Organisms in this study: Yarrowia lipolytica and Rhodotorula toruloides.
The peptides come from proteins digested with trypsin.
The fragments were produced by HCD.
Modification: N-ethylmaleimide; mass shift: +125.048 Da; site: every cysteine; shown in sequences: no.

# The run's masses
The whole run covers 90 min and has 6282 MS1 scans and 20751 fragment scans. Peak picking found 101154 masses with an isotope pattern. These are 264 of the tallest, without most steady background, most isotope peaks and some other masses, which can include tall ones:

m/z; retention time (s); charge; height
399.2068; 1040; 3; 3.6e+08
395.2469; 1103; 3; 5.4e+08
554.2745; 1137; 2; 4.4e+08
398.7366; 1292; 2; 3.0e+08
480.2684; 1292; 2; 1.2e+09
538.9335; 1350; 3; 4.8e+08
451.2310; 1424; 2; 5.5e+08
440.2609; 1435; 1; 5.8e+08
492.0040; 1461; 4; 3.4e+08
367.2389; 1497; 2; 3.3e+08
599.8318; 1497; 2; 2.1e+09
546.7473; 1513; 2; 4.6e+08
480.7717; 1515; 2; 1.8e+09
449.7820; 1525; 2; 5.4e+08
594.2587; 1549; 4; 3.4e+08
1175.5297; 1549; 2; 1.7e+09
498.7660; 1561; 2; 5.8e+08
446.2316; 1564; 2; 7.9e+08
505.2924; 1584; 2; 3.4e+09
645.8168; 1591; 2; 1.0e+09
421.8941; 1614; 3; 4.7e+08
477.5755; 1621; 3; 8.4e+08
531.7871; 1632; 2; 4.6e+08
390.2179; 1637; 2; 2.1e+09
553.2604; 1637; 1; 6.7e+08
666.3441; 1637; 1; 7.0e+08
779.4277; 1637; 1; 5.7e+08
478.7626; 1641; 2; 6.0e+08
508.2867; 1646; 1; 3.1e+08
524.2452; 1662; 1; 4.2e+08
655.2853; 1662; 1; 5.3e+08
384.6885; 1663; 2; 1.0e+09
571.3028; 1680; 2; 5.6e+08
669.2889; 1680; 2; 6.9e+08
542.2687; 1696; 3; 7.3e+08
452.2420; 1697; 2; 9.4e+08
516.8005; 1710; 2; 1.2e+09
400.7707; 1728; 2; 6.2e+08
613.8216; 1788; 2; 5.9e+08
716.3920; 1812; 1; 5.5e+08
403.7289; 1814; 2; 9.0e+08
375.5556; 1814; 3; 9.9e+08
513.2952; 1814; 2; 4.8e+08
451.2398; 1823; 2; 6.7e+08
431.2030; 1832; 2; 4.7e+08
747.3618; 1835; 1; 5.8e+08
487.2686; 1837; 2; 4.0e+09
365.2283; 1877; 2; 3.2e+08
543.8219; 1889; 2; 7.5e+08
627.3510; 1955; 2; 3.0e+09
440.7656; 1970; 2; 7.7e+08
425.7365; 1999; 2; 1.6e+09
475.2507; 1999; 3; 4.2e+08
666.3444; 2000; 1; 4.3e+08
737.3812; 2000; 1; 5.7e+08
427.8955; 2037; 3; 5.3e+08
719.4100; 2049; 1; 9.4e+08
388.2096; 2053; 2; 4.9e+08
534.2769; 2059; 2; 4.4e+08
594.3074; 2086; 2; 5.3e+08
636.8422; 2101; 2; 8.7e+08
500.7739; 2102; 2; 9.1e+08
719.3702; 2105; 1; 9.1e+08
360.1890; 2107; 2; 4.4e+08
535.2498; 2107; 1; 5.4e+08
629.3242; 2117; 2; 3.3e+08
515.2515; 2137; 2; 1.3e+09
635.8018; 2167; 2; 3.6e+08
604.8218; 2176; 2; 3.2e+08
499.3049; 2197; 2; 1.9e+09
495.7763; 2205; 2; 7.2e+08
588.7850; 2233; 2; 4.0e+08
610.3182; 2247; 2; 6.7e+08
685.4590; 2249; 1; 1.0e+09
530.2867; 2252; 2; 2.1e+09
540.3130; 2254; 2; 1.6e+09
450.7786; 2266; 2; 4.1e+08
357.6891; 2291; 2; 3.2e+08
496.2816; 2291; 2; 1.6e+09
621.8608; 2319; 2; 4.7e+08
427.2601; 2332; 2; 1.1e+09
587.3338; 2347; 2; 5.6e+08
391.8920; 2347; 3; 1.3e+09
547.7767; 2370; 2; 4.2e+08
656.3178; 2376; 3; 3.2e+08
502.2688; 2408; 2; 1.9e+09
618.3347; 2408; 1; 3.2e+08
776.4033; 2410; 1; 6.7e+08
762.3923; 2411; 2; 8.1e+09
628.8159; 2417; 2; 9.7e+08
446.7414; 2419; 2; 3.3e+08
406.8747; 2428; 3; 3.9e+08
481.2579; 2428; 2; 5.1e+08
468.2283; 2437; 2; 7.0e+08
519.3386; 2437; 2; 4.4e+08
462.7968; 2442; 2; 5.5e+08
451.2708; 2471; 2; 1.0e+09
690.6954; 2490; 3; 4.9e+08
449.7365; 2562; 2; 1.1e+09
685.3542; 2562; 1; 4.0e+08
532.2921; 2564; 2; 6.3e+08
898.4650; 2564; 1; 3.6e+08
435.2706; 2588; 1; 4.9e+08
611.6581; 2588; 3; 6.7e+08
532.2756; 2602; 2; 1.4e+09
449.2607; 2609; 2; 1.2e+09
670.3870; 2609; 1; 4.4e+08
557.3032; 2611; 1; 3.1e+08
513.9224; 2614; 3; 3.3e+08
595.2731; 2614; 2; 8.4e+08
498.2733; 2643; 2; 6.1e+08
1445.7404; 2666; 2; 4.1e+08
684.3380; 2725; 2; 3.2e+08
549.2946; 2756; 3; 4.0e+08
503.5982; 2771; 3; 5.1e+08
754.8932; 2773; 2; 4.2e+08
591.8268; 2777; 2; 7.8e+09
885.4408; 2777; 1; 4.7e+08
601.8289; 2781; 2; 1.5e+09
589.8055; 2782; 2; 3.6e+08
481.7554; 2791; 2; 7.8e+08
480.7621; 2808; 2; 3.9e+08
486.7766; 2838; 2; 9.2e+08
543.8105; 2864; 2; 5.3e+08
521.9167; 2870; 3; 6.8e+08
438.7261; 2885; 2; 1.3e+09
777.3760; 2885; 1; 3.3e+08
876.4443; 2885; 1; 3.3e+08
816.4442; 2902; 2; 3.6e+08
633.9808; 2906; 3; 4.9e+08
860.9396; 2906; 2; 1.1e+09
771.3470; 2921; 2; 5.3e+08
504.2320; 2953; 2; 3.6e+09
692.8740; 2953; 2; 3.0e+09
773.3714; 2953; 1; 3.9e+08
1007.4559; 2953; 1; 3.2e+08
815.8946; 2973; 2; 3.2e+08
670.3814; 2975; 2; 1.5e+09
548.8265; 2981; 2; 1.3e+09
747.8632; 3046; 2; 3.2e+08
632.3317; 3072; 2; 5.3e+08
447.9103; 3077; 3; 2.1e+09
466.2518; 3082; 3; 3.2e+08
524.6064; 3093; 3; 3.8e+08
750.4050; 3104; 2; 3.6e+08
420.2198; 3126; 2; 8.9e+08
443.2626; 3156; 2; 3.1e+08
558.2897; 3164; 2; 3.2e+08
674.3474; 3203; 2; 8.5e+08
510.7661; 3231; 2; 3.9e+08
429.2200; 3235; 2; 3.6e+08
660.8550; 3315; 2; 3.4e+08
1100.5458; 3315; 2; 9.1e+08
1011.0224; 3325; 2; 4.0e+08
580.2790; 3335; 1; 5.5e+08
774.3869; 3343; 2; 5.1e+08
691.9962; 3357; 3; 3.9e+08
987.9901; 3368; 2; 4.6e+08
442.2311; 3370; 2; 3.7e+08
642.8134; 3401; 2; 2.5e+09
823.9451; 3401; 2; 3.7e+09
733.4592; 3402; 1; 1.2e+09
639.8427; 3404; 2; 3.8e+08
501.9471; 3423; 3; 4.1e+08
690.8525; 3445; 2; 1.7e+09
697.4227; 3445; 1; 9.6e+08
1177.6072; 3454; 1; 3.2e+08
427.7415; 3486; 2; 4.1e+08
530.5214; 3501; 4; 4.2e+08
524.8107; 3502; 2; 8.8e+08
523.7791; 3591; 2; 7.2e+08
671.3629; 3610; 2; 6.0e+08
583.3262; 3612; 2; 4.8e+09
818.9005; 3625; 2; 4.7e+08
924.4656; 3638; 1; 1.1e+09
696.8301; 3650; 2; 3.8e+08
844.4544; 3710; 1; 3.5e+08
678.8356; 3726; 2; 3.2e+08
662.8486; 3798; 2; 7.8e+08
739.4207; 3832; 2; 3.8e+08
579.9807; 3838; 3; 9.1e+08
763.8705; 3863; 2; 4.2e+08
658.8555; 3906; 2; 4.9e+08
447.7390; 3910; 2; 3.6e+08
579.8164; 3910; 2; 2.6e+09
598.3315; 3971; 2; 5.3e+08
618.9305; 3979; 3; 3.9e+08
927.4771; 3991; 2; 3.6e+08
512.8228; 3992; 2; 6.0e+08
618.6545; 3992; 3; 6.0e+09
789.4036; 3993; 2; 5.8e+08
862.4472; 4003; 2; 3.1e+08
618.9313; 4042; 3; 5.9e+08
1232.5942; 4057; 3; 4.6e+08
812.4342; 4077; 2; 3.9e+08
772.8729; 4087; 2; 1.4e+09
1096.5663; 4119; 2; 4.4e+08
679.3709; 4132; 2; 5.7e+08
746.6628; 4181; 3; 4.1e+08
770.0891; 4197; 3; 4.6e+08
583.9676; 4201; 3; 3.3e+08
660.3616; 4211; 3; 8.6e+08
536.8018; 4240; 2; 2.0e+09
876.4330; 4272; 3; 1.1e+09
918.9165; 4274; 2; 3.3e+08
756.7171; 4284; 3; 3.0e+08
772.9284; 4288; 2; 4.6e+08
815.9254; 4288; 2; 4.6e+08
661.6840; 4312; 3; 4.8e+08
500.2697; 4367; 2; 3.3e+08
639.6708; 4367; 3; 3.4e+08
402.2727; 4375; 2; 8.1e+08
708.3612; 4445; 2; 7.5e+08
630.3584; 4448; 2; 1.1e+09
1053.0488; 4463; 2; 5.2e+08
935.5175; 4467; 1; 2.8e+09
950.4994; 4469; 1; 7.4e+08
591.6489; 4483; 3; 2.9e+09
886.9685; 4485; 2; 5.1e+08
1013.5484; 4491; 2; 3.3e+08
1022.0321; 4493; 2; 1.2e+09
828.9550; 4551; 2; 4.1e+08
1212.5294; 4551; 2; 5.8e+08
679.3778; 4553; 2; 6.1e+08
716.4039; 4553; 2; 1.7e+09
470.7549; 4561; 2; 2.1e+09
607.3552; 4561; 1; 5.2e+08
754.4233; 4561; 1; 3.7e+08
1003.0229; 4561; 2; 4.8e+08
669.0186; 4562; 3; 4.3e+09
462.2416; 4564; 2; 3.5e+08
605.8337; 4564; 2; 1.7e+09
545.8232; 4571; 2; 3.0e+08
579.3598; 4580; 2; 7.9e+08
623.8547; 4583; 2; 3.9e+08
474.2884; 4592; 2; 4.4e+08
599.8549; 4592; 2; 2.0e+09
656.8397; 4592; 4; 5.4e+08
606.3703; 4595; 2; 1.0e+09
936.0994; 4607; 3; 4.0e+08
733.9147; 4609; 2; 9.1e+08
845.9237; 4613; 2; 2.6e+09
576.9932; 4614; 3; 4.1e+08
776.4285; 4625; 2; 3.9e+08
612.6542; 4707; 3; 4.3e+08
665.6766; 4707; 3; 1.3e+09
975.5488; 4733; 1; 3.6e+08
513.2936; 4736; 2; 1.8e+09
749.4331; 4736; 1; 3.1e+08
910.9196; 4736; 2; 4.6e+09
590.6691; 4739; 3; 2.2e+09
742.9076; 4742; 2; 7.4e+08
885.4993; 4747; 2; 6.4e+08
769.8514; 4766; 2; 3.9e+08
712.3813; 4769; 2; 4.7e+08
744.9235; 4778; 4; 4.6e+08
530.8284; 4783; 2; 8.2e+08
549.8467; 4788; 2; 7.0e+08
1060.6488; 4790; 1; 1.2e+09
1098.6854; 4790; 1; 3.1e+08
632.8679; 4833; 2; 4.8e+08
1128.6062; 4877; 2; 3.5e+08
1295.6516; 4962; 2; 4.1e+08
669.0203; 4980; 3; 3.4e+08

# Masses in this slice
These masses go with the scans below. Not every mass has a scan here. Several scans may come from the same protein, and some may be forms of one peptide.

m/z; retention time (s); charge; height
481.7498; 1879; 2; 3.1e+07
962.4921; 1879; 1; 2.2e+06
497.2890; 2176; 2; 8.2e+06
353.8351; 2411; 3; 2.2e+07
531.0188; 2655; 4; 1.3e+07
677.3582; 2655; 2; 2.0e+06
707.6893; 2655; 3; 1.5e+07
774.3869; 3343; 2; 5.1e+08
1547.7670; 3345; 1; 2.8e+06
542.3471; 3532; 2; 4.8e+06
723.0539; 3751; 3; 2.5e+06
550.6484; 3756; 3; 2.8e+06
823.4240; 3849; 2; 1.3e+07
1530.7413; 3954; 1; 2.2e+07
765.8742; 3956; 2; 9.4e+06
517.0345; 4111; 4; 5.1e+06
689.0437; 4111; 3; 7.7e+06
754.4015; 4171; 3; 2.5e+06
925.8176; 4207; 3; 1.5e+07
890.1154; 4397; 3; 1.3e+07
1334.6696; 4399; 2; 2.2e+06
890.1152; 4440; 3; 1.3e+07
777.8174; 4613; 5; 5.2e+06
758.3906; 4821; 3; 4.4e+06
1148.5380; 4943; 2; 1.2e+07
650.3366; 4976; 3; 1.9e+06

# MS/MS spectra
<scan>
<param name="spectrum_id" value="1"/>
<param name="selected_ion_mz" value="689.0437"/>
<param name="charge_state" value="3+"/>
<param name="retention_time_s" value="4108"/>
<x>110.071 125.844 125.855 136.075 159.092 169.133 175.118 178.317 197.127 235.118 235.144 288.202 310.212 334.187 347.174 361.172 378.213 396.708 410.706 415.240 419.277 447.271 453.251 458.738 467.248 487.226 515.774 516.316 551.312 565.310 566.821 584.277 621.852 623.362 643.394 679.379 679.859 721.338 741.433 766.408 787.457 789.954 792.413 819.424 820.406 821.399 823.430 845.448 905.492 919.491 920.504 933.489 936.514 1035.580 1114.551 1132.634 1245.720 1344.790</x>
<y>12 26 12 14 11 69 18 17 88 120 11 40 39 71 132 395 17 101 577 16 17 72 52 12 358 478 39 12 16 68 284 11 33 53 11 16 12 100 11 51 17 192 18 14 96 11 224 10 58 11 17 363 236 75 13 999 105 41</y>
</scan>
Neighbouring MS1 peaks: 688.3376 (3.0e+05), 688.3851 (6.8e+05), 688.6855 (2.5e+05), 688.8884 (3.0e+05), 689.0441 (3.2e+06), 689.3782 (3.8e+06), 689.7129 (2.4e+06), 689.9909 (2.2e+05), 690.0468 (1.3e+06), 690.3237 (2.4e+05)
Assignment: NTRDPHVIPVIGSYVELR
Reliability: firm
Interpreted peaks:
- y(1), 175.118
- y(2), 288.202
- y(4), 516.316
- y(5), 679.379
- y(6), 766.408
- y(7), 823.430
- y(8), 936.514
- y(9), 1035.580
- y(10), 1132.634
- y(10)^2, 566.821
- y(11), 1245.720
- y(11)^2, 623.362
- y(12), 1344.790
- y(13)^2, 741.433
- y(14)^2, 789.954
- b(4), 487.226
- b(5), 584.277
- b(6), 721.338
- b(6)^2, 361.172
- b(7), 820.406
- b(7)^2, 410.706
- b(8), 933.489
- b(8)^2, 467.248
- b(9)^2, 515.774
- b(10)^2, 565.310
- b(11)^2, 621.852
- y(8)-NH3, 919.491
- b(8)-NH3^2, 458.738
- a(7), 792.413
- a(8), 905.492
- int(PV-CO), 169.133
- int(PV), 197.127
- int(PH), 235.118
- int(VIP), 310.212
- int(PHV), 334.187
- int(PHVI), 447.271
- int(PHVIPV), 643.394
- imm(H), 110.071
- imm(Y), 136.075

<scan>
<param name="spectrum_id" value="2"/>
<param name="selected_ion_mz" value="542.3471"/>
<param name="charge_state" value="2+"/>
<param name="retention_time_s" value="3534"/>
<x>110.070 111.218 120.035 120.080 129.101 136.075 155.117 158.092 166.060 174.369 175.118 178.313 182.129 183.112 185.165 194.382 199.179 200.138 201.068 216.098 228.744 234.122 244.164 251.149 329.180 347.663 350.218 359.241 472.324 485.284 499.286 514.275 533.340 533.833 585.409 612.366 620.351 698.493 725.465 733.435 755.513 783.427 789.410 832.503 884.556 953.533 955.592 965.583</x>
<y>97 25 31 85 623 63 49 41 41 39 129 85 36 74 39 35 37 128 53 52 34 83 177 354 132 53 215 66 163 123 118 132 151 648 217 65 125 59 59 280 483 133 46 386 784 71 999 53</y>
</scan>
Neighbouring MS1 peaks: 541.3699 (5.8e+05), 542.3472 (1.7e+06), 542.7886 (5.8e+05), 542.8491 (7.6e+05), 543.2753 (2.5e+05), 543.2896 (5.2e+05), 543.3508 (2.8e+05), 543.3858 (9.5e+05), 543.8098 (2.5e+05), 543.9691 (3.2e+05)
Assignment: KAEGLLLALR
Reliability: firm
Interpreted peaks:
- y(1), 175.118
- y(3), 359.241
- y(4), 472.324
- y(5), 585.409
- y(6), 698.493
- y(7), 755.513
- y(8), 884.556
- y(9), 955.592
- b(2), 200.138
- b(3), 329.180
- b(5), 499.286
- b(6), 612.366
- b(7), 725.465
- y(1)-NH3, 158.092
- b(2)-H2O, 182.129
- b(2)-NH3, 183.112
- parent-H2O^2, 533.340
- parent-NH3^2, 533.833

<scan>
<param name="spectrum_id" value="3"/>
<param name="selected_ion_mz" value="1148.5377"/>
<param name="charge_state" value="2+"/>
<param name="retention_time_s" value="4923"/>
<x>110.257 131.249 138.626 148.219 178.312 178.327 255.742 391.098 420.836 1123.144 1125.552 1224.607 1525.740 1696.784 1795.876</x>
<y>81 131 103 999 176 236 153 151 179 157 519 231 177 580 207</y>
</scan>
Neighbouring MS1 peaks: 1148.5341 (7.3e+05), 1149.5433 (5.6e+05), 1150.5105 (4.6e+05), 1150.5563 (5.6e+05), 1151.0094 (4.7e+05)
Assignment: DASVQVGNDWVSLEEIEYSR
Reliability: good
Interpreted peaks:
- y(9), 1125.552
- y(10), 1224.607
- y(12), 1525.740
- y(14), 1696.784
- y(15), 1795.876

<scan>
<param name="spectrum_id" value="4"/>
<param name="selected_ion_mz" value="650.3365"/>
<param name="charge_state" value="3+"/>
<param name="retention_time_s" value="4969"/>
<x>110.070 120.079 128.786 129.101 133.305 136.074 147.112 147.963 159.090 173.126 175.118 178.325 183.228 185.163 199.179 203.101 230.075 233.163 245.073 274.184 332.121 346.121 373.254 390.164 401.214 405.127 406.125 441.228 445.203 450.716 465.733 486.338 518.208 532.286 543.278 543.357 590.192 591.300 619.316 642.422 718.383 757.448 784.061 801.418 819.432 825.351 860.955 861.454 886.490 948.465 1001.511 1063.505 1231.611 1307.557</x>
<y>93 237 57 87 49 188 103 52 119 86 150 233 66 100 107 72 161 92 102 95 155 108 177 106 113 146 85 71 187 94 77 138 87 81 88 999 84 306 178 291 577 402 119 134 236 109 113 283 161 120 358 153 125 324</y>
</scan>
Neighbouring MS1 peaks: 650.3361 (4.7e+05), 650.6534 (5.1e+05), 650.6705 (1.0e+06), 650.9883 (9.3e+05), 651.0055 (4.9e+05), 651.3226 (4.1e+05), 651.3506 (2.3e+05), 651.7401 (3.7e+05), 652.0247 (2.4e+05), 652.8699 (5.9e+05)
Assignment: RFDISVTEDEDVGLVVR
Reliability: firm
Interpreted peaks:
- y(1), 175.118
- y(2), 274.184
- y(3), 373.254
- y(4), 486.338
- y(5), 543.357
- y(6), 642.422
- y(7), 757.448
- y(8), 886.490
- y(9), 1001.511
- y(11), 1231.611
- b(4), 532.286
- b(5), 619.316
- b(6), 718.383
- b(7), 819.432
- b(8), 948.465
- b(9), 1063.505
- b(11), 1307.557
- b(7)-H2O, 801.418
- b(7)-H2O^2, 401.214
- b(8)-H2O^2, 465.733
- int(ED), 245.073
- int(TED), 346.121
- imm(F), 120.079

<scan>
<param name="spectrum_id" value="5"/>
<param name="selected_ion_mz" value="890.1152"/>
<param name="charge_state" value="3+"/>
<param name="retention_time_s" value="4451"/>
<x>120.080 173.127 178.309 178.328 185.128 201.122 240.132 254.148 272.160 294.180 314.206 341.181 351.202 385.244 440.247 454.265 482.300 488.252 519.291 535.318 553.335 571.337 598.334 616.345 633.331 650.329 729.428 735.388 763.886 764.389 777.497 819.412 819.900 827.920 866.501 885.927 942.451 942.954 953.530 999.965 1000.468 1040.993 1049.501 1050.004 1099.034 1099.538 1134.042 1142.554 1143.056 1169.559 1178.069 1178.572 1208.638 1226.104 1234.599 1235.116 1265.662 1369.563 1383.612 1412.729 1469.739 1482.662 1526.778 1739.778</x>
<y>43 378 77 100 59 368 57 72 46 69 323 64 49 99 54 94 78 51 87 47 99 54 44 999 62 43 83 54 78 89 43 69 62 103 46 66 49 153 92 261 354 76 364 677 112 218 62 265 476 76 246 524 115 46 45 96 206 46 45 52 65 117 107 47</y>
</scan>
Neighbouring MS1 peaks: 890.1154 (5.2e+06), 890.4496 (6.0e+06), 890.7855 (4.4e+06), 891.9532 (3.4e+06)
Assignment: SLIASVVDNDQGGFGPSASHLPPQFK
Reliability: firm
Interpreted peaks:
- y(2), 294.180
- y(4), 519.291
- y(5), 616.345
- y(6), 729.428
- y(8), 953.530
- y(11), 1208.638
- y(12), 1265.662
- y(12)^2, 633.331
- y(13), 1412.729
- y(14), 1469.739
- y(14)^2, 735.388
- y(15), 1526.778
- y(15)^2, 763.886
- y(16)^2, 827.920
- y(18)^2, 942.451
- y(19)^2, 999.965
- y(20)^2, 1049.501
- y(21)^2, 1099.034
- y(23)^2, 1178.069
- y(24)^2, 1234.599
- b(2), 201.122
- b(3), 314.206
- b(4), 385.244
- b(6), 571.337
- b(11), 1142.554
- y(16)-NH3^2, 819.412
- y(20)-NH3^2, 1040.993
- y(22)-NH3^2, 1134.042
- y(23)-NH3^2, 1169.559
- y(24)-NH3^2, 1226.104
- b(5)-H2O, 454.265
- b(6)-H2O, 553.335
- a(2), 173.127
- int(IA), 185.128
- int(IAS-H2O), 254.148
- int(IAS), 272.160
- imm(F), 120.080
- y(15)^2 iso1, 764.389
- y(19)^2 iso1, 1000.468
- y(20)^2 iso1, 1050.004
- y(21)^2 iso1, 1099.538
- y(23)^2 iso1, 1178.572

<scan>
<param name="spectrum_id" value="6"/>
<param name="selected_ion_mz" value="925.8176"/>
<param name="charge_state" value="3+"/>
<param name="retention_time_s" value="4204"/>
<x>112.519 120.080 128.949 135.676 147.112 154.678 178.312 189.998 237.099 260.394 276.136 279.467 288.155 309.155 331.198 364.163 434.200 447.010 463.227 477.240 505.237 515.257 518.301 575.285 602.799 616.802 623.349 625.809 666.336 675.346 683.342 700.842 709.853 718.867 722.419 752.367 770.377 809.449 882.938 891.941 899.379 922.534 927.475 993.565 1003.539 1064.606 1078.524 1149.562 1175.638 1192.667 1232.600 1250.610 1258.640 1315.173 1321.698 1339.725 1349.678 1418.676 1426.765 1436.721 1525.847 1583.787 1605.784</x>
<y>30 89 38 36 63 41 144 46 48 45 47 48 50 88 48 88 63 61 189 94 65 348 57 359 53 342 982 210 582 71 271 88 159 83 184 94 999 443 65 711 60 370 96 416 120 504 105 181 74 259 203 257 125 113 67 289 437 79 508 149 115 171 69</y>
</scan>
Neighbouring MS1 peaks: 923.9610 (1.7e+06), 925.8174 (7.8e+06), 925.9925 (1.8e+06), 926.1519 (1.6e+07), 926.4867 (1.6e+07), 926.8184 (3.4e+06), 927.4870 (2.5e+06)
Assignment: (ac)-SSAARPASPPNATVSFQAALSVPHEIK
Reliability: firm
Interpreted peaks:
- y(1), 147.112
- y(5), 623.349
- y(6), 722.419
- y(7), 809.449
- y(8), 922.534
- y(9), 993.565
- y(10), 1064.606
- y(11), 1192.667
- y(12), 1339.725
- y(13), 1426.765
- y(14), 1525.847
- y(19)^2, 1003.539
- b(5), 515.257
- b(7), 683.342
- b(8), 770.377
- b(11), 1078.524
- b(12), 1149.562
- b(12)^2, 575.285
- b(13), 1250.610
- b(13)^2, 625.809
- b(14), 1349.678
- b(14)^2, 675.346
- b(15), 1436.721
- b(16), 1583.787
- b(18)^2, 891.941
- b(25)^2, 1258.640
- b(26)^2, 1315.173
- y(11)-NH3, 1175.638
- b(8)-H2O, 752.367
- b(13)-H2O, 1232.600
- b(13)-H2O^2, 616.802
- b(14)-H2O^2, 666.336
- b(15)-H2O^2, 709.853
- b(18)-H2O^2, 882.938
- int(FQ), 276.136
- int(TVS), 288.155
- int(PPN), 309.155
- int(PHE), 364.163
- int(SFQA), 434.200
- int(VPHE), 463.227
- imm(F), 120.080

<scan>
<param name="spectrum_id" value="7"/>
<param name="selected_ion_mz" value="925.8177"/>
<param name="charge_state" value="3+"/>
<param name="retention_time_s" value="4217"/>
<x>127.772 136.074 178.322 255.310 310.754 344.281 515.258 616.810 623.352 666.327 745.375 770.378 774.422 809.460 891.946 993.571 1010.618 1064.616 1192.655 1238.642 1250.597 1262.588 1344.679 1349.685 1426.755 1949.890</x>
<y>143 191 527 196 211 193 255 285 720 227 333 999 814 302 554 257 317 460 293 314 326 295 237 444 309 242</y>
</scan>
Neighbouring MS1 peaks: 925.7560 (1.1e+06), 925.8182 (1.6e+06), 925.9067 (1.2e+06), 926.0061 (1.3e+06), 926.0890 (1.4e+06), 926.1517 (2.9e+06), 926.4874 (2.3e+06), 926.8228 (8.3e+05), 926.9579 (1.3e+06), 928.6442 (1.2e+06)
Same precursor as scan 6 and at about the same time. Shared peaks include scan 6's b(14), b(18)^2, y(5), y(7), y(9), y(10), y(11) and y(13).
Assignment: (ac)-SSAARPASPPNATVSFQAALSVPHEIK
Reliability: good
Interpreted peaks:
- y(5), 623.352
- y(7), 809.460
- y(9), 993.571
- y(10), 1064.616
- y(11), 1192.655
- y(13), 1426.755
- b(5), 515.258
- b(8), 770.378
- b(13), 1250.597
- b(14), 1349.685
- b(18)^2, 891.946
- b(7)-NH3, 666.327
- b(13)-H2O^2, 616.810

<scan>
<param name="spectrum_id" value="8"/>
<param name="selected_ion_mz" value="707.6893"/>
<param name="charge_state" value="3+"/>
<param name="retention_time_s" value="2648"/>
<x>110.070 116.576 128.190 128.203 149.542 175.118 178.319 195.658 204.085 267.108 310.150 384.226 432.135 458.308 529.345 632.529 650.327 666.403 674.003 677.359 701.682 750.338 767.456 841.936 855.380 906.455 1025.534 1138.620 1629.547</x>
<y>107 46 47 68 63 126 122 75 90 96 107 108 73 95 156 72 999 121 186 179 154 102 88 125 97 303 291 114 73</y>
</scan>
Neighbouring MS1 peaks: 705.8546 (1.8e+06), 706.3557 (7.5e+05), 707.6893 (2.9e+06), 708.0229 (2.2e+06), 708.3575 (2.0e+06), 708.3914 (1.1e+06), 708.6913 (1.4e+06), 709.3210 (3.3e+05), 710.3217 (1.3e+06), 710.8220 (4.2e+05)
Assignment: TAHEETVSQLEETHAALVR
Reliability: firm
Interpreted peaks:
- y(1), 175.118
- y(4), 458.308
- y(5), 529.345
- y(6), 666.403
- y(7), 767.456
- y(7)^2, 384.226
- y(9), 1025.534
- y(10), 1138.620
- y(12)^2, 677.359
- y(15)^2, 841.936
- y(16)^2, 906.455
- y(17)^3, 650.327
- y(18)^3, 674.003
- b(3), 310.150
- b(8), 855.380
- b(7)-H2O, 750.338
- parent-H2O^3, 701.682
- int(HE), 267.108
- imm(H), 110.070

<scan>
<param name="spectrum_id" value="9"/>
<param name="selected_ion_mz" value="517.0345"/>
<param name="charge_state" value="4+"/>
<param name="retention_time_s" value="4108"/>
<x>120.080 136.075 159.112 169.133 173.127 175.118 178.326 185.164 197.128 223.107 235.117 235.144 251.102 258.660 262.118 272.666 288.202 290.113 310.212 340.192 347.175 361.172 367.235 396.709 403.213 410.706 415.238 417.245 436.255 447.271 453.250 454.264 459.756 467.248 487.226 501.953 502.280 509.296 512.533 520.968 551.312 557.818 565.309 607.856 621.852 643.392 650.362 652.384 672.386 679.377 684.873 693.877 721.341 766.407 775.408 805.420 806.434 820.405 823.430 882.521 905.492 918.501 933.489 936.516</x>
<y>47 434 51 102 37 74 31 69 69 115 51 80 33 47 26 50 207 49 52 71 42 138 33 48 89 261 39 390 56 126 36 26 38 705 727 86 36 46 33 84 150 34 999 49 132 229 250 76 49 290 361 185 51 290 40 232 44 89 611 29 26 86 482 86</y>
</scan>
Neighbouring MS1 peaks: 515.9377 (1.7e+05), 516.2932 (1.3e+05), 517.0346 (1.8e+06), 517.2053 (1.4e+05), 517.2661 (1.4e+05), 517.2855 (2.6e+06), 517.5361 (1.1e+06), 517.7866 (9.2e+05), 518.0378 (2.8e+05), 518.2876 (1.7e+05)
Same neutral mass as scan 1, at another charge and at about the same time. The peaks in common include that scan's b(10)^2, b(11)^2, y(1), y(2), y(5), y(6), y(7) and y(8).
Assignment: NTRDPHVIPVIGSYVELR
Reliability: firm
Interpreted peaks:
- y(1), 175.118
- y(2), 288.202
- y(3), 417.245
- y(4)^2, 258.660
- y(5), 679.377
- y(5)^2, 340.192
- y(6), 766.407
- y(7), 823.430
- y(8), 936.516
- b(4), 487.226
- b(6), 721.341
- b(6)^2, 361.172
- b(7), 820.405
- b(7)^2, 410.706
- b(8), 933.489
- b(8)^2, 467.248
- b(10)^2, 565.309
- b(11)^2, 621.852
- b(12)^2, 650.362
- b(13)^2, 693.877
- b(14)^2, 775.408
- y(7)-H2O, 805.420
- y(7)-H2O^2, 403.213
- y(8)-H2O, 918.501
- y(8)-H2O^2, 459.756
- y(10)-H2O^2, 557.818
- b(13)-H2O^2, 684.873
- a(8), 905.492
- parent-H2O^4, 512.533
- int(PV-CO), 169.133
- int(PV), 197.128
- int(SY-CO), 223.107
- int(PH), 235.117
- int(SY), 251.102
- int(VIP), 310.212
- int(PVIG), 367.235
- int(PHVI), 447.271
- int(PVIGS), 454.264
- int(PHVIPV), 643.392
- imm(Y), 136.075

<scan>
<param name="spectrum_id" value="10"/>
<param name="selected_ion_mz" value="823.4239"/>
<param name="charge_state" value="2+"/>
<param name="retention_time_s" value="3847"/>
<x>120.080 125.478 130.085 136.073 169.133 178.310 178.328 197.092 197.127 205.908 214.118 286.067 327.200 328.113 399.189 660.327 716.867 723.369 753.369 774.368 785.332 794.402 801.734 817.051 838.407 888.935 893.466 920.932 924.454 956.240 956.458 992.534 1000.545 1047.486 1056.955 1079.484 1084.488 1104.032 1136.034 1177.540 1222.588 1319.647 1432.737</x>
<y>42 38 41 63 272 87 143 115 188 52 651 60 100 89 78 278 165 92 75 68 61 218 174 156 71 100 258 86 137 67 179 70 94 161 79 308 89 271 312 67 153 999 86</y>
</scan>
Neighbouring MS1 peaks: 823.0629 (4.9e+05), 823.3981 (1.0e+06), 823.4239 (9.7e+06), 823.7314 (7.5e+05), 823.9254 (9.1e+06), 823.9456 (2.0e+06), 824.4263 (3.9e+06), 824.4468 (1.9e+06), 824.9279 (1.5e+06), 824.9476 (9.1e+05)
Assignment: VNLPDDVVAEQATFK
Reliability: firm
Interpreted peaks:
- y(6), 723.369
- y(7), 794.402
- y(8), 893.466
- y(9), 992.534
- y(11), 1222.588
- y(12), 1319.647
- y(12)^2, 660.327
- y(13), 1432.737
- y(13)^2, 716.867
- b(2), 214.118
- b(3), 327.200
- b(7), 753.369
- y(1)-NH3, 130.085
- b(2)-NH3, 197.092
- int(PDD), 328.113
- imm(F), 120.080

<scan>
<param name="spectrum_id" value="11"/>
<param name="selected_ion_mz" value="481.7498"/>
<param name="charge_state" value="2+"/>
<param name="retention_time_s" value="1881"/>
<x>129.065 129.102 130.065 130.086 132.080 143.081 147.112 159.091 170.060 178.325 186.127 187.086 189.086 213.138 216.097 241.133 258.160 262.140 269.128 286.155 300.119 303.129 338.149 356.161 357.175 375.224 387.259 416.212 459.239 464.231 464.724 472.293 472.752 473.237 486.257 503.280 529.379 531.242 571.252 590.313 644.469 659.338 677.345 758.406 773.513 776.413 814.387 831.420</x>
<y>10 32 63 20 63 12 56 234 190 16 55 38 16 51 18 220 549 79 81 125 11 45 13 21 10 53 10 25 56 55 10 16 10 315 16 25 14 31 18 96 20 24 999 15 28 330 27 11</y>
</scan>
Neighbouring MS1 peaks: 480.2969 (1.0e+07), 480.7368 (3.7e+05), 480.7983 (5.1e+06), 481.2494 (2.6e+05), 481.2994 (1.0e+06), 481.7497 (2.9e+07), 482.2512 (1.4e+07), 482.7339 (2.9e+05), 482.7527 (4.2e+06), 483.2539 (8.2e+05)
Assignment: WVSSQIDK
Reliability: firm
Interpreted peaks:
- y(1), 147.112
- y(2), 262.140
- y(3), 375.224
- y(4), 503.280
- y(5), 590.313
- y(6), 677.345
- y(7), 776.413
- b(2), 286.155
- y(1)-H2O, 129.102
- y(1)-NH3, 130.086
- y(4)-NH3, 486.257
- y(6)-H2O, 659.338
- y(7)-H2O, 758.406
- b(5)-NH3, 571.252
- a(2), 258.160
- parent-NH3^2, 473.237
- int(SQ), 216.097
- int(SSQ), 303.129
- int(QID), 357.175
- int(SSQI), 416.212
- imm(W), 159.091

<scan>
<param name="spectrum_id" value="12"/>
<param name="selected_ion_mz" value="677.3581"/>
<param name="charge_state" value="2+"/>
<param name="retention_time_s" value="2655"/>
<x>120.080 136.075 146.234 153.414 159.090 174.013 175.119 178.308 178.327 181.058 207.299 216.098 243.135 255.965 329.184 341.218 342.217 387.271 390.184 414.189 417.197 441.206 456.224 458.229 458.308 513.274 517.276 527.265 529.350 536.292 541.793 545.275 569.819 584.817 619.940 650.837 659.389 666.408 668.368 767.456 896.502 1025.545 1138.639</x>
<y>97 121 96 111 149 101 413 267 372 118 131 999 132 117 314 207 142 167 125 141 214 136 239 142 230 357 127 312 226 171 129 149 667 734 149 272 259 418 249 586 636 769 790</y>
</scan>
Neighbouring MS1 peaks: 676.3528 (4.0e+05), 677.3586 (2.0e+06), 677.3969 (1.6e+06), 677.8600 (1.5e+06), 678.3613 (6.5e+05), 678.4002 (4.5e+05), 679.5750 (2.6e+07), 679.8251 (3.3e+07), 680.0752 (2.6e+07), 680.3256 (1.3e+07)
Compared with scan 8, this peptide measures about 767.34 Da lighter. The two peak together, so the shorter may have broken off the longer in the ion source. Recurring here: scan 8's y(1), y(4), y(5), y(6), y(7), y(9) and y(10).
Assignment: SQLEETHAALVR
Reliability: firm
Interpreted peaks:
- y(1), 175.119
- y(3), 387.271
- y(4), 458.308
- y(5), 529.350
- y(6), 666.408
- y(7), 767.456
- y(8), 896.502
- y(9), 1025.545
- y(9)^2, 513.274
- y(10), 1138.639
- y(10)^2, 569.819
- b(2), 216.098
- b(3), 329.184
- b(4), 458.229
- b(4)-NH3, 441.206
- parent-H2O^2, 668.368
- int(LE), 243.135

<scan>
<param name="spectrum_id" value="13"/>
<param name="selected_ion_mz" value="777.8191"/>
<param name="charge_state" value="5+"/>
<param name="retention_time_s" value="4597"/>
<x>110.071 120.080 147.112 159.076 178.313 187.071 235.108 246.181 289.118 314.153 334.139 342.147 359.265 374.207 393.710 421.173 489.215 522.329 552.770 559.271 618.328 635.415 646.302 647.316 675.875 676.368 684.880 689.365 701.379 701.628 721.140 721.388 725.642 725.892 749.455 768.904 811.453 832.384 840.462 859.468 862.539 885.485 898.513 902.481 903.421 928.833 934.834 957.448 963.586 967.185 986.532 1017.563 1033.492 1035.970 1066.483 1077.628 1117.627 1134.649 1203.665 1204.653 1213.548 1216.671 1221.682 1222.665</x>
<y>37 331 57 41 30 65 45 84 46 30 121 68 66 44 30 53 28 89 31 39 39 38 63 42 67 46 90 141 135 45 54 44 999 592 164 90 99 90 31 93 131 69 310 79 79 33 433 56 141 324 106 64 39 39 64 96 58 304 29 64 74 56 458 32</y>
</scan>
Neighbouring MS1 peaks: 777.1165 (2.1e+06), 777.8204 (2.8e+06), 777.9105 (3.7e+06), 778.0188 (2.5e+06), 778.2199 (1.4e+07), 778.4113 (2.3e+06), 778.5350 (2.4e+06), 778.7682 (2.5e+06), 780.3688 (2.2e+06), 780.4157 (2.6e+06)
Assignment: APFPYLPVTPPEGSPSTLTHPLRPPKPNASSLLYSR
Reliability: good
Interpreted peaks:
- y(16)^2, 898.513
- y(18)^2, 1017.563
- y(22)^2, 1216.671
- y(22)^3, 811.453
- y(23)^3, 840.462
- y(24)^3, 859.468
- y(25)^3, 902.481
- y(26)^3, 934.834
- y(27)^3, 967.185
- b(6), 689.365
- b(8), 885.485
- b(9), 986.532
- y(6)-NH3, 721.388
- int(PYL), 374.207
- int(PFPYL), 618.328
- imm(H), 110.071
- imm(F), 120.080
Likely also present: DAFSGNTINLYIVK, 2+, precursor 777.91. Ions: y(1) 147.112, b(2) 187.071, y(2) 246.181, b(3) 334.139, y(3) 359.265, b(4) 421.173, y(4) 522.329, y(5) 635.415, y(6) 749.455, y(7) 862.539, y(8) 963.586, b(10) 1033.492, y(9) 1077.628, y(10) 1134.649, y(11) 1221.682

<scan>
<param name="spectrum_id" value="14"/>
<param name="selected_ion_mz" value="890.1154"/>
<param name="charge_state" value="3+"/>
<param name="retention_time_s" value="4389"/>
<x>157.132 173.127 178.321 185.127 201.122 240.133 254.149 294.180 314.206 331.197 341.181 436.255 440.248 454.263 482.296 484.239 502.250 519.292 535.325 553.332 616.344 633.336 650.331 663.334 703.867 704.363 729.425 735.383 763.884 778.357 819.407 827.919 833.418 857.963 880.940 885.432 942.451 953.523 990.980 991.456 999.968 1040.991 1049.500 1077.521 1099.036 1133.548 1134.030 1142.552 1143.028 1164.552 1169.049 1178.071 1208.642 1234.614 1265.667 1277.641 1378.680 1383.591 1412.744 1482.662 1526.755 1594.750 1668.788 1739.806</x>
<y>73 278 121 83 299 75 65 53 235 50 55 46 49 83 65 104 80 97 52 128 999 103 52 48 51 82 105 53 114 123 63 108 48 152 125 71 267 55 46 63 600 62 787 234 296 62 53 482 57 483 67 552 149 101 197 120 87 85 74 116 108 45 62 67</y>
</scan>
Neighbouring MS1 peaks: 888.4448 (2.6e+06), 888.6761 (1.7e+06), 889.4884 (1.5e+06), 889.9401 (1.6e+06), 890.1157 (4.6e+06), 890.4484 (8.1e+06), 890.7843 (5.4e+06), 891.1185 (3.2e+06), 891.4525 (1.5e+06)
Same precursor as scan 5. Shared peaks include that scan's y(15)^2, y(16)^2, y(18)^2, y(19)^2, y(20)^2, y(21)^2, y(23)^2 and y(24)^2.
Assignment: SLIASVVDNDQGGFGPSASHLPPQFK
Reliability: firm
Interpreted peaks:
- y(2), 294.180
- y(4), 519.292
- y(5), 616.344
- y(6), 729.425
- y(8), 953.523
- y(11), 1208.642
- y(12), 1265.667
- y(12)^2, 633.336
- y(13), 1412.744
- y(14)^2, 735.383
- y(15), 1526.755
- y(15)^2, 763.884
- y(16)^2, 827.919
- y(17)^2, 885.432
- y(18)^2, 942.451
- y(19)^2, 999.968
- y(20)^2, 1049.500
- y(21)^2, 1099.036
- y(23)^2, 1178.071
- y(24)^2, 1234.614
- b(2), 201.122
- b(3), 314.206
- y(16)-NH3^2, 819.407
- y(19)-NH3^2, 991.456
- y(20)-NH3^2, 1040.991
- y(22)-H2O^2, 1133.548
- y(22)-NH3^2, 1134.030
- b(5)-H2O, 454.263
- b(6)-H2O, 553.332
- a(2), 173.127
- int(IA-CO), 157.132
- int(IA), 185.127
- int(LPPQ), 436.255

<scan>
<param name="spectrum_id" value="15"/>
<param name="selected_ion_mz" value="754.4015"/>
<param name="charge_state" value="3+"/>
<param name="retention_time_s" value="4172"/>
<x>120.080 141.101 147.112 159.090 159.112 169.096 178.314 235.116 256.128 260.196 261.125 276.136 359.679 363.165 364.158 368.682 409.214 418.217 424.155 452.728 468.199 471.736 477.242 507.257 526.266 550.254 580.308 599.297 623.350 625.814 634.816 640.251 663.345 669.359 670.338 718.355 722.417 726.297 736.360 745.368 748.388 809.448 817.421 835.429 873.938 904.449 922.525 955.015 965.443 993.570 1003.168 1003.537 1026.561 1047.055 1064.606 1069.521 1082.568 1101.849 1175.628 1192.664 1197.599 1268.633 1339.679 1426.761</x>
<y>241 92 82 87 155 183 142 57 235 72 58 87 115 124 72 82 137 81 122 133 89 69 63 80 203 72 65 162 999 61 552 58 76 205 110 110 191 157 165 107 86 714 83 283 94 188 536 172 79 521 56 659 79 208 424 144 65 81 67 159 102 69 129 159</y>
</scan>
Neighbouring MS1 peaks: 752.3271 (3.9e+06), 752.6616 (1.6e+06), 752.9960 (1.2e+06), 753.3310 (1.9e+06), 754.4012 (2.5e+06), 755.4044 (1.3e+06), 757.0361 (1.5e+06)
Relative to scan 6, this peptide measures about 514.25 Da lighter. Recurring here: that scan's y(6), y(7), y(8), y(9), y(10), y(11), y(13) and y(19)^2. Moved by the same mass: scan 6's b(7) to 169.096 (b(2) here), b(8) to 256.128 (b(3) here), b(13) to 736.360 (b(8) here), b(14) to 835.429 (b(9) here), b(16) to 1069.521 (b(11) here).
Assignment: PASPPNATVSFQAALSVPHEIK
Reliability: firm
Interpreted peaks:
- y(1), 147.112
- y(2), 260.196
- y(5), 623.350
- y(6), 722.417
- y(7), 809.448
- y(8), 922.525
- y(9), 993.570
- y(10), 1064.606
- y(11), 1192.664
- y(13), 1426.761
- y(18)^2, 955.015
- y(19)^2, 1003.537
- y(19)^3, 669.359
- y(20)^2, 1047.055
- y(21)^2, 1082.568
- b(2), 169.096
- b(3), 256.128
- b(8), 736.360
- b(9), 835.429
- b(11), 1069.521
- b(12), 1197.599
- b(13), 1268.633
- y(11)-NH3, 1175.628
- b(8)-H2O, 718.355
- b(9)-H2O, 817.421
- b(10)-H2O, 904.449
- a(2), 141.101
- parent-H2O^3, 748.388
- int(PH), 235.116
- int(SFQ), 363.165
- int(PHE), 364.158
- int(PHEI), 477.242
- int(PPNATV), 580.308
- imm(F), 120.080

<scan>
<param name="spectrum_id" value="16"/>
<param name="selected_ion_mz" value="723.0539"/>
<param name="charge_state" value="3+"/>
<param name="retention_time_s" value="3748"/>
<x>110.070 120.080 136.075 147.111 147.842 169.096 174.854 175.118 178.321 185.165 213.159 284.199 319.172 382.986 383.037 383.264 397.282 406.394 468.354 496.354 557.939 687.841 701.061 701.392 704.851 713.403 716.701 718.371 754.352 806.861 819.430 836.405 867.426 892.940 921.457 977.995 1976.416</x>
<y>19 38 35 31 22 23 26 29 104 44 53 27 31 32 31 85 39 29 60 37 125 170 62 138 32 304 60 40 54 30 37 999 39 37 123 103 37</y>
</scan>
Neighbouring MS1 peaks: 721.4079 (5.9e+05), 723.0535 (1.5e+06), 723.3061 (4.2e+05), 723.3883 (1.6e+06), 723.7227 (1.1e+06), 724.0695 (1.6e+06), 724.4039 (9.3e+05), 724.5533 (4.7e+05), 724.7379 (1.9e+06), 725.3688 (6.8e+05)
Assignment: VLLGLPAEPTPNTYRPESGR
Reliability: good
Interpreted peaks:
- y(1), 175.118
- y(3), 319.172
- y(12)^2, 687.841
- y(15)^2, 836.405
- y(16)^2, 892.940
- y(17)^2, 921.457
- y(18)^2, 977.995
- b(2), 213.159
- b(4), 383.264
- a(2), 185.165
- int(PA), 169.096
- int(LLGL), 397.282
- imm(Y), 136.075

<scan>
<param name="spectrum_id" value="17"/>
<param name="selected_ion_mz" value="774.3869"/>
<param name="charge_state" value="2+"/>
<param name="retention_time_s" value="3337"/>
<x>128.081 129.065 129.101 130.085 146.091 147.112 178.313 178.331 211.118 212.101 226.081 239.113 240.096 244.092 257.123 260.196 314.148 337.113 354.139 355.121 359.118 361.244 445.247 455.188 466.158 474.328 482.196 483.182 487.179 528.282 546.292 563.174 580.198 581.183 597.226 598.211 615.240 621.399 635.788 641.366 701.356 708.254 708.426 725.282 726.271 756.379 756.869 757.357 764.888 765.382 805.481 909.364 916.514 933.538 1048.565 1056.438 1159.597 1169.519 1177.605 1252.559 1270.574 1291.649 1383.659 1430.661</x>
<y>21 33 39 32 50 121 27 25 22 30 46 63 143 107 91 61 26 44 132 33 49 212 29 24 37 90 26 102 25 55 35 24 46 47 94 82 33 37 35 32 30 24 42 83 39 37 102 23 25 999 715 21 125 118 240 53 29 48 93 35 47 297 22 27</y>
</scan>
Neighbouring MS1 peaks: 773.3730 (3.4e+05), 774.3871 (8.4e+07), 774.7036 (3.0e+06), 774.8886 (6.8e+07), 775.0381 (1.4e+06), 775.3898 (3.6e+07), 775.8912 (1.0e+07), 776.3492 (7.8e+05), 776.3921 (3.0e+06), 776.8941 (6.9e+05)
Assignment: QQNEDQPSFITIK
Reliability: firm
Interpreted peaks:
- y(1), 147.112
- y(2), 260.196
- y(3), 361.244
- y(4), 474.328
- y(5), 621.399
- y(6), 708.426
- y(7), 805.481
- y(8), 933.538
- y(9), 1048.565
- y(10), 1177.605
- y(11), 1291.649
- b(2), 257.123
- b(5), 615.240
- y(1)-H2O, 129.101
- y(1)-NH3, 130.085
- y(8)-NH3, 916.514
- y(10)-H2O, 1159.597
- y(12)-H2O^2, 701.356
- b(2)-H2O, 239.113
- b(2)-NH3, 240.096
- b(3)-NH3, 354.139
- b(4)-H2O, 482.196
- b(4)-NH3, 483.182
- b(5)-H2O, 597.226
- b(5)-NH3, 598.211
- b(6)-H2O, 725.282
- b(6)-NH3, 726.271
- b(8)-H2O, 909.364
- b(9)-H2O, 1056.438
- b(10)-H2O, 1169.519
- b(11)-H2O, 1270.574
- b(12)-H2O, 1383.659
- parent-H2O^2, 765.382
- int(NE-H2O), 226.081
- int(NE), 244.092
- int(NED), 359.118
- int(PSFI), 445.247
- int(QNED), 487.179
- int(PSFIT), 546.292

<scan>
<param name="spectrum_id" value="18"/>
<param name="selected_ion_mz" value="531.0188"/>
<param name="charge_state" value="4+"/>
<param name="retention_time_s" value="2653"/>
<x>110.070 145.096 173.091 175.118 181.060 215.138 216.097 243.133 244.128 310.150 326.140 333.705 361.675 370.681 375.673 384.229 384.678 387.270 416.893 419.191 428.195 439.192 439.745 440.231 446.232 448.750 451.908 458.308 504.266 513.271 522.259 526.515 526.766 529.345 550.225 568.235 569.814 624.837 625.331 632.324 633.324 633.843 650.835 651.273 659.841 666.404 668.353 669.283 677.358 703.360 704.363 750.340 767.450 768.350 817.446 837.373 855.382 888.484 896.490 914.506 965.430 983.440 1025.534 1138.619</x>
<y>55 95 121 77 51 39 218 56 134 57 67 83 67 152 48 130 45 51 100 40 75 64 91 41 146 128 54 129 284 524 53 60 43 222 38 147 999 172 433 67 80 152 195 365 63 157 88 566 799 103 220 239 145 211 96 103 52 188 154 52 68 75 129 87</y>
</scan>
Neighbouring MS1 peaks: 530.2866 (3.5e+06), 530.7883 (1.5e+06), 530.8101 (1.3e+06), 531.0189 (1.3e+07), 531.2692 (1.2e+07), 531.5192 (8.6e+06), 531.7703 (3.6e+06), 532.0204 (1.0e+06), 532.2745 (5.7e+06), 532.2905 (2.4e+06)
Same neutral mass as scan 8, at another charge and at about the same time. The peaks in common include scan 8's y(4), y(5), y(6), y(7), y(7)^2, y(9), y(10) and y(12)^2.
Assignment: TAHEETVSQLEETHAALVR
Reliability: firm
Interpreted peaks:
- y(1), 175.118
- y(3), 387.270
- y(4), 458.308
- y(5), 529.345
- y(6), 666.404
- y(6)^2, 333.705
- y(7), 767.450
- y(7)^2, 384.229
- y(8), 896.490
- y(8)^2, 448.750
- y(9), 1025.534
- y(9)^2, 513.271
- y(10), 1138.619
- y(10)^2, 569.814
- y(11)^2, 633.843
- y(12)^2, 677.358
- y(12)^3, 451.908
- b(2), 173.091
- b(3), 310.150
- b(4), 439.192
- b(5), 568.235
- b(6), 669.283
- b(7), 768.350
- b(7)^2, 384.678
- b(8), 855.382
- b(8)^2, 428.195
- b(9), 983.440
- y(8)-H2O^2, 439.745
- y(9)-H2O^2, 504.266
- y(11)-H2O^2, 624.837
- y(11)-NH3^2, 625.331
- y(12)-H2O^2, 668.353
- b(5)-H2O, 550.225
- b(6)-H2O, 651.273
- b(6)-H2O^2, 326.140
- b(7)-H2O, 750.340
- b(7)-H2O^2, 375.673
- b(8)-H2O, 837.373
- b(8)-H2O^2, 419.191
- b(9)-H2O, 965.430
- a(2), 145.096
- parent-H2O^4, 526.515
- parent-NH3^4, 526.766
- int(LE-CO), 215.138
- int(SQ), 216.097
- int(LE), 243.133
- imm(H), 110.070

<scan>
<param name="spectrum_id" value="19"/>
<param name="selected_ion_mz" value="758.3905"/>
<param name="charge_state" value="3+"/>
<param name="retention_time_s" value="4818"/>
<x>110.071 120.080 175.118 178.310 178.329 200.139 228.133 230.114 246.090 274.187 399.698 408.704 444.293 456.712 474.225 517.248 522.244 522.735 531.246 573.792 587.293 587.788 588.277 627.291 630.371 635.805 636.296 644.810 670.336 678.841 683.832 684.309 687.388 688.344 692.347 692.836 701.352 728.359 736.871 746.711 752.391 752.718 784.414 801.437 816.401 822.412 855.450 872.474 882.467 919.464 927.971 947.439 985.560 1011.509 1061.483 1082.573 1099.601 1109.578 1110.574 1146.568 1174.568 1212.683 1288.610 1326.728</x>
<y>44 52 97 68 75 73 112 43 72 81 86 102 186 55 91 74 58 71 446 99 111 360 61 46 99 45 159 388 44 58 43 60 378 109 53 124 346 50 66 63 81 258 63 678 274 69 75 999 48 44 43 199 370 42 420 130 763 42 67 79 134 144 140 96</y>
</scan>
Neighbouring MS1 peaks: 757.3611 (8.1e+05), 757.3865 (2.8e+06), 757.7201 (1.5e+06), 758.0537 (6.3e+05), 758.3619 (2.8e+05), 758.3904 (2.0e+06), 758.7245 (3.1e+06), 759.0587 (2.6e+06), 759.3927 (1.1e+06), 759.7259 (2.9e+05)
Assignment: PRDFATQMNINLANGWGIVR
Reliability: firm
Interpreted peaks:
- y(1), 175.118
- y(2), 274.187
- y(4), 444.293
- y(5), 630.371
- y(6), 687.388
- y(7), 801.437
- y(8), 872.474
- y(9), 985.560
- y(10), 1099.601
- y(11), 1212.683
- y(12), 1326.728
- b(5), 587.293
- b(6), 688.344
- b(7), 816.401
- b(7)^2, 408.704
- b(8), 947.439
- b(8)^2, 474.225
- b(9), 1061.483
- b(9)^2, 531.246
- b(10), 1174.568
- b(10)^2, 587.788
- b(11), 1288.610
- b(11)^2, 644.810
- b(12)^2, 701.352
- b(13)^2, 736.871
- y(7)-NH3, 784.414
- y(8)-NH3, 855.450
- y(10)-NH3, 1082.573
- b(6)-H2O, 670.336
- b(7)-H2O^2, 399.698
- b(9)-H2O^2, 522.244
- b(9)-NH3^2, 522.735
- b(11)-H2O^2, 635.805
- b(11)-NH3^2, 636.296
- b(12)-H2O^2, 692.347
- b(12)-NH3^2, 692.836
- b(13)-NH3^2, 728.359
- a(10), 1146.568
- parent-H2O^3, 752.391
- parent-NH3^3, 752.718
- int(NI-CO), 200.139
- int(NI), 228.133
- int(TQ), 230.114
- int(MN), 246.090
- imm(F), 120.080

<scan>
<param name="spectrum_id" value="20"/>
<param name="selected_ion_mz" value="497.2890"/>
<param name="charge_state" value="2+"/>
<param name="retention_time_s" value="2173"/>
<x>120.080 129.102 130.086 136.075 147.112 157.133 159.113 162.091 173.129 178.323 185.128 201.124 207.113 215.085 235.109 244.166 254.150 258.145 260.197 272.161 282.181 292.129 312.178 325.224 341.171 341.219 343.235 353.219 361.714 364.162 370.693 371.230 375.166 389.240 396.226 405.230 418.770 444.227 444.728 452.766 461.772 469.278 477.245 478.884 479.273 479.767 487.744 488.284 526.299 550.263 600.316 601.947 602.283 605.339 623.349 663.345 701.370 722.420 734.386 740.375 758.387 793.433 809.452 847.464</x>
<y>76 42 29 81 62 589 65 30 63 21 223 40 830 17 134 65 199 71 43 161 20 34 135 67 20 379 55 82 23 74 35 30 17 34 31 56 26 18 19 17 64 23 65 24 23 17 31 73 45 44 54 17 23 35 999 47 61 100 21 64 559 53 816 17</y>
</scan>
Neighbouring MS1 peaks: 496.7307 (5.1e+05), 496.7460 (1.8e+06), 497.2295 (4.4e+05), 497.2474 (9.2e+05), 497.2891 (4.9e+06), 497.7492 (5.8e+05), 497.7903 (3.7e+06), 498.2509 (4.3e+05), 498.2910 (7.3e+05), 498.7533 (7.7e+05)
Compared with scan 15, the neutral mass is about 1267.62 Da lighter. Shared peaks include scan 15's y(1), y(2), y(5), y(6) and y(7).
Assignment: ALSVPHEIK
Reliability: firm
Interpreted peaks:
- y(1), 147.112
- y(2), 260.197
- y(3), 389.240
- y(4), 526.299
- y(5), 623.349
- y(5)^2, 312.178
- y(6), 722.420
- y(6)^2, 361.714
- y(7), 809.452
- y(7)^2, 405.230
- y(8)^2, 461.772
- b(2), 185.128
- b(3), 272.161
- b(4), 371.230
- b(6), 605.339
- b(7), 734.386
- b(8), 847.464
- y(1)-H2O, 129.102
- y(1)-NH3, 130.086
- y(7)-H2O^2, 396.226
- y(8)-H2O^2, 452.766
- b(3)-H2O, 254.150
- b(4)-H2O, 353.219
- a(2), 157.133
- a(3), 244.166
- a(4), 343.235
- parent-H2O^2, 488.284
- int(LS-CO), 173.129
- int(LS), 201.124
- int(PHE), 364.162
- int(PHEI), 477.245

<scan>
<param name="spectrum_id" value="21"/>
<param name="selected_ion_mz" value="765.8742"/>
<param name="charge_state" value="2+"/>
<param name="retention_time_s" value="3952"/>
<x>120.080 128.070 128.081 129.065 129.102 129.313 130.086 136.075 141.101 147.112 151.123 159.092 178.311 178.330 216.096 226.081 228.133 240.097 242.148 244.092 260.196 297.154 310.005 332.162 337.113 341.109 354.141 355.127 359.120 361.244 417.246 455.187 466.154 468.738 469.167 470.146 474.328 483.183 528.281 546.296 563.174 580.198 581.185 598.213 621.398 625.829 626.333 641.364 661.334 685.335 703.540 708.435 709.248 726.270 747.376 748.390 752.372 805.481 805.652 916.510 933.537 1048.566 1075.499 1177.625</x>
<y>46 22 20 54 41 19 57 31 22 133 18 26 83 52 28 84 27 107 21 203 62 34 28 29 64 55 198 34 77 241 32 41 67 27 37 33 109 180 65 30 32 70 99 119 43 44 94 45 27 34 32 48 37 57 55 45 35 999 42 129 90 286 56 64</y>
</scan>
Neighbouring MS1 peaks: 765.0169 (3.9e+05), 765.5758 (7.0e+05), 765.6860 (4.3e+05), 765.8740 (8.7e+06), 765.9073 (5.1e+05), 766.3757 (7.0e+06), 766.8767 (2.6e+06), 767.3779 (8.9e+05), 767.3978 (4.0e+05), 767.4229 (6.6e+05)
Against scan 17, this peptide measures about 17.03 Da lighter. Recurring here: that scan's y(3), y(4), y(5), y(6), y(7), y(8), y(9) and y(10). Shifted by that mass: scan 17's b(2) to 240.097, b(5) to 598.213.
Assignment: (pyro)-QQNEDQPSFITIK
Reliability: firm
Interpreted peaks:
- y(1), 147.112
- y(2), 260.196
- y(3), 361.244
- y(4), 474.328
- y(5), 621.398
- y(6), 708.435
- y(7), 805.481
- y(8), 933.537
- y(9), 1048.566
- y(10), 1177.625
- b(2), 240.097
- b(3), 354.141
- b(4), 483.183
- b(5), 598.213
- b(6), 726.270
- y(1)-H2O, 129.102
- y(1)-NH3, 130.086
- y(8)-NH3, 916.510
- b(3)-NH3, 337.113
- b(4)-NH3, 466.154
- b(5)-H2O, 580.198
- b(5)-NH3, 581.185
- b(6)-NH3, 709.248
- a(4), 455.187
- int(NE-CO), 216.096
- int(NE-H2O), 226.081
- int(NE), 244.092
- int(PSF), 332.162
- int(NED-H2O), 341.109
- int(NED), 359.120
- int(PSFIT), 546.296
- imm(F), 120.080

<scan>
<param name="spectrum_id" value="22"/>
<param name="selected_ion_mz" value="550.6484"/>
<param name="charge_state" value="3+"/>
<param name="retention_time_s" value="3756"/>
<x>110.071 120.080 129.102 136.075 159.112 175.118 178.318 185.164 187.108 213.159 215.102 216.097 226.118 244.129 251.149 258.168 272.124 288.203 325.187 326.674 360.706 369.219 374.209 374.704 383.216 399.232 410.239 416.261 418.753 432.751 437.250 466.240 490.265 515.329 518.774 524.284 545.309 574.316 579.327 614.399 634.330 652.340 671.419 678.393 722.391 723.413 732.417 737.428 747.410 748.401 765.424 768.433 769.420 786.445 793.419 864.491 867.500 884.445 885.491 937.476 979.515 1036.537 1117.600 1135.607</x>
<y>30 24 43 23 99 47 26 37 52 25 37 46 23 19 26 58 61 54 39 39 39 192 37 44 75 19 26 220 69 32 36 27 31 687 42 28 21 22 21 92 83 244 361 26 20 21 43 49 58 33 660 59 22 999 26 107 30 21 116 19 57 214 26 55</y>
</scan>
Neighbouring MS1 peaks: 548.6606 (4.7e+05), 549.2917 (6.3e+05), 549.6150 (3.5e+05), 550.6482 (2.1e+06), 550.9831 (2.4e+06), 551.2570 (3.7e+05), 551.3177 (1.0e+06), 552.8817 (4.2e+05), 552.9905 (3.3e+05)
Assignment: SVLHSQLVDGVVQLR
Reliability: firm
Interpreted peaks:
- y(1), 175.118
- y(2), 288.203
- y(3), 416.261
- y(4), 515.329
- y(4)^2, 258.168
- y(5), 614.399
- y(6), 671.419
- y(7), 786.445
- y(13)^2, 732.417
- b(2), 187.108
- b(4), 437.250
- b(5), 524.284
- b(6), 652.340
- b(6)^2, 326.674
- b(7), 765.424
- b(7)^2, 383.216
- b(8), 864.491
- b(8)^2, 432.751
- b(9), 979.515
- b(9)^2, 490.265
- b(10), 1036.537
- b(10)^2, 518.774
- b(11), 1135.607
- y(3)-NH3, 399.232
- y(7)-H2O, 768.433
- y(7)-NH3, 769.420
- y(8)-H2O, 867.500
- y(13)-H2O^2, 723.413
- b(6)-H2O, 634.330
- b(7)-H2O, 747.410
- b(7)-NH3, 748.401
- b(7)-H2O^2, 374.209
- b(7)-NH3^2, 374.704
- b(11)-H2O, 1117.600
- a(2), 159.112
- a(7), 737.428
- int(VL-CO), 185.164
- int(VL), 213.159
- int(VD), 215.102
- int(SQ), 216.097
- int(LH), 251.149
- int(VDG), 272.124
- int(LHSQ), 466.240
- imm(H), 110.071

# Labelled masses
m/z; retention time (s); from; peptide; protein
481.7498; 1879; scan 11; WVSSQIDK; Uncharacterized protein (A0A0K3C7L4)
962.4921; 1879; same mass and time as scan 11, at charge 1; WVSSQIDK; Uncharacterized protein (A0A0K3C7L4)
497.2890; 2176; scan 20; ALSVPHEIK; FGENESH: predicted gene_15.204 protein (A0A0K3CQS8)
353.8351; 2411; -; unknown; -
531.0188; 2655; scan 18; TAHEETVSQLEETHAALVR; E3 ubiquitin protein ligase (A0A0K3CCP3)
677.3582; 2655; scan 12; SQLEETHAALVR; E3 ubiquitin protein ligase (A0A0K3CCP3)
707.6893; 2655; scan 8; TAHEETVSQLEETHAALVR; E3 ubiquitin protein ligase (A0A0K3CCP3)
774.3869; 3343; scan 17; QQNEDQPSFITIK; Eukaryotic translation initiation factor 3 subunit D (A0A0K3CDI2)
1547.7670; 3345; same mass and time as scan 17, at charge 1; QQNEDQPSFITIK; Eukaryotic translation initiation factor 3 subunit D (A0A0K3CDI2)
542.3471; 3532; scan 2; KAEGLLLALR; E3 ubiquitin protein ligase (A0A0K3CCP3)
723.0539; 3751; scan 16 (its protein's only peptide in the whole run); VLLGLPAEPTPNTYRPESGR; Tetratricopeptide repeat containing protein (A0A511KGP3) (rests on one peptide)
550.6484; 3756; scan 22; SVLHSQLVDGVVQLR; FGENESH: predicted gene_15.204 protein (A0A0K3CQS8)
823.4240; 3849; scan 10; VNLPDDVVAEQATFK; E3 ubiquitin protein ligase (A0A0K3CCP3)
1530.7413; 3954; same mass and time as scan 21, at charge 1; (pyro)-QQNEDQPSFITIK; Eukaryotic translation initiation factor 3 subunit D (A0A0K3CDI2)
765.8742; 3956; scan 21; (pyro)-QQNEDQPSFITIK; Eukaryotic translation initiation factor 3 subunit D (A0A0K3CDI2)
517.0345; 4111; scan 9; NTRDPHVIPVIGSYVELR; FGENESH: predicted gene_15.204 protein (A0A0K3CQS8)
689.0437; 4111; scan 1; NTRDPHVIPVIGSYVELR; FGENESH: predicted gene_15.204 protein (A0A0K3CQS8)
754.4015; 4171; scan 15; PASPPNATVSFQAALSVPHEIK; FGENESH: predicted gene_15.204 protein (A0A0K3CQS8)
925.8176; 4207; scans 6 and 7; (ac)-SSAARPASPPNATVSFQAALSVPHEIK; FGENESH: predicted gene_15.204 protein (A0A0K3CQS8)
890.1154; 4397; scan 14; SLIASVVDNDQGGFGPSASHLPPQFK; Eukaryotic translation initiation factor 3 subunit D (A0A0K3CDI2)
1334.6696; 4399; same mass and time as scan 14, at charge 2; SLIASVVDNDQGGFGPSASHLPPQFK; Eukaryotic translation initiation factor 3 subunit D (A0A0K3CDI2)
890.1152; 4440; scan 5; SLIASVVDNDQGGFGPSASHLPPQFK; Eukaryotic translation initiation factor 3 subunit D (A0A0K3CDI2)
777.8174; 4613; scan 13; APFPYLPVTPPEGSPSTLTHPLRPPKPNASSLLYSR; FGENESH: predicted gene_15.204 protein (A0A0K3CQS8)
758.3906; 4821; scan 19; PRDFATQMNINLANGWGIVR; Eukaryotic translation initiation factor 3 subunit D (A0A0K3CDI2)
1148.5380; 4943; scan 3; DASVQVGNDWVSLEEIEYSR; Eukaryotic translation initiation factor 3 subunit D (A0A0K3CDI2)
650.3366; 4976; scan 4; RFDISVTEDEDVGLVVR; Eukaryotic translation initiation factor 3 subunit D (A0A0K3CDI2)

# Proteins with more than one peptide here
- Scans 1, 6, 7, 9, 13, 15, 20 and 22: 6 peptides of FGENESH: predicted gene_15.204 protein (FGENESH: predicted gene_15.204, A0A0K3CQS8). These scans cover residues 1-27, 47-61, 152-187 and 244-261 of its 389 residues.
- Scans 2, 8, 10, 12 and 18: 4 peptides of E3 ubiquitin protein ligase (FGENESH: predicted gene_3.617, A0A0K3CCP3). These scans cover residues 204-222, 349-363 and 529-538 of its 879 residues.
- Scans 3, 4, 5, 14, 17, 19 and 21: 5 peptides of Eukaryotic translation initiation factor 3 subunit D (FGENESH: predicted gene_5.16, A0A0K3CDI2). These scans cover residues 6-31, 202-221, 409-425, 434-446 and 528-547 of its 605 residues.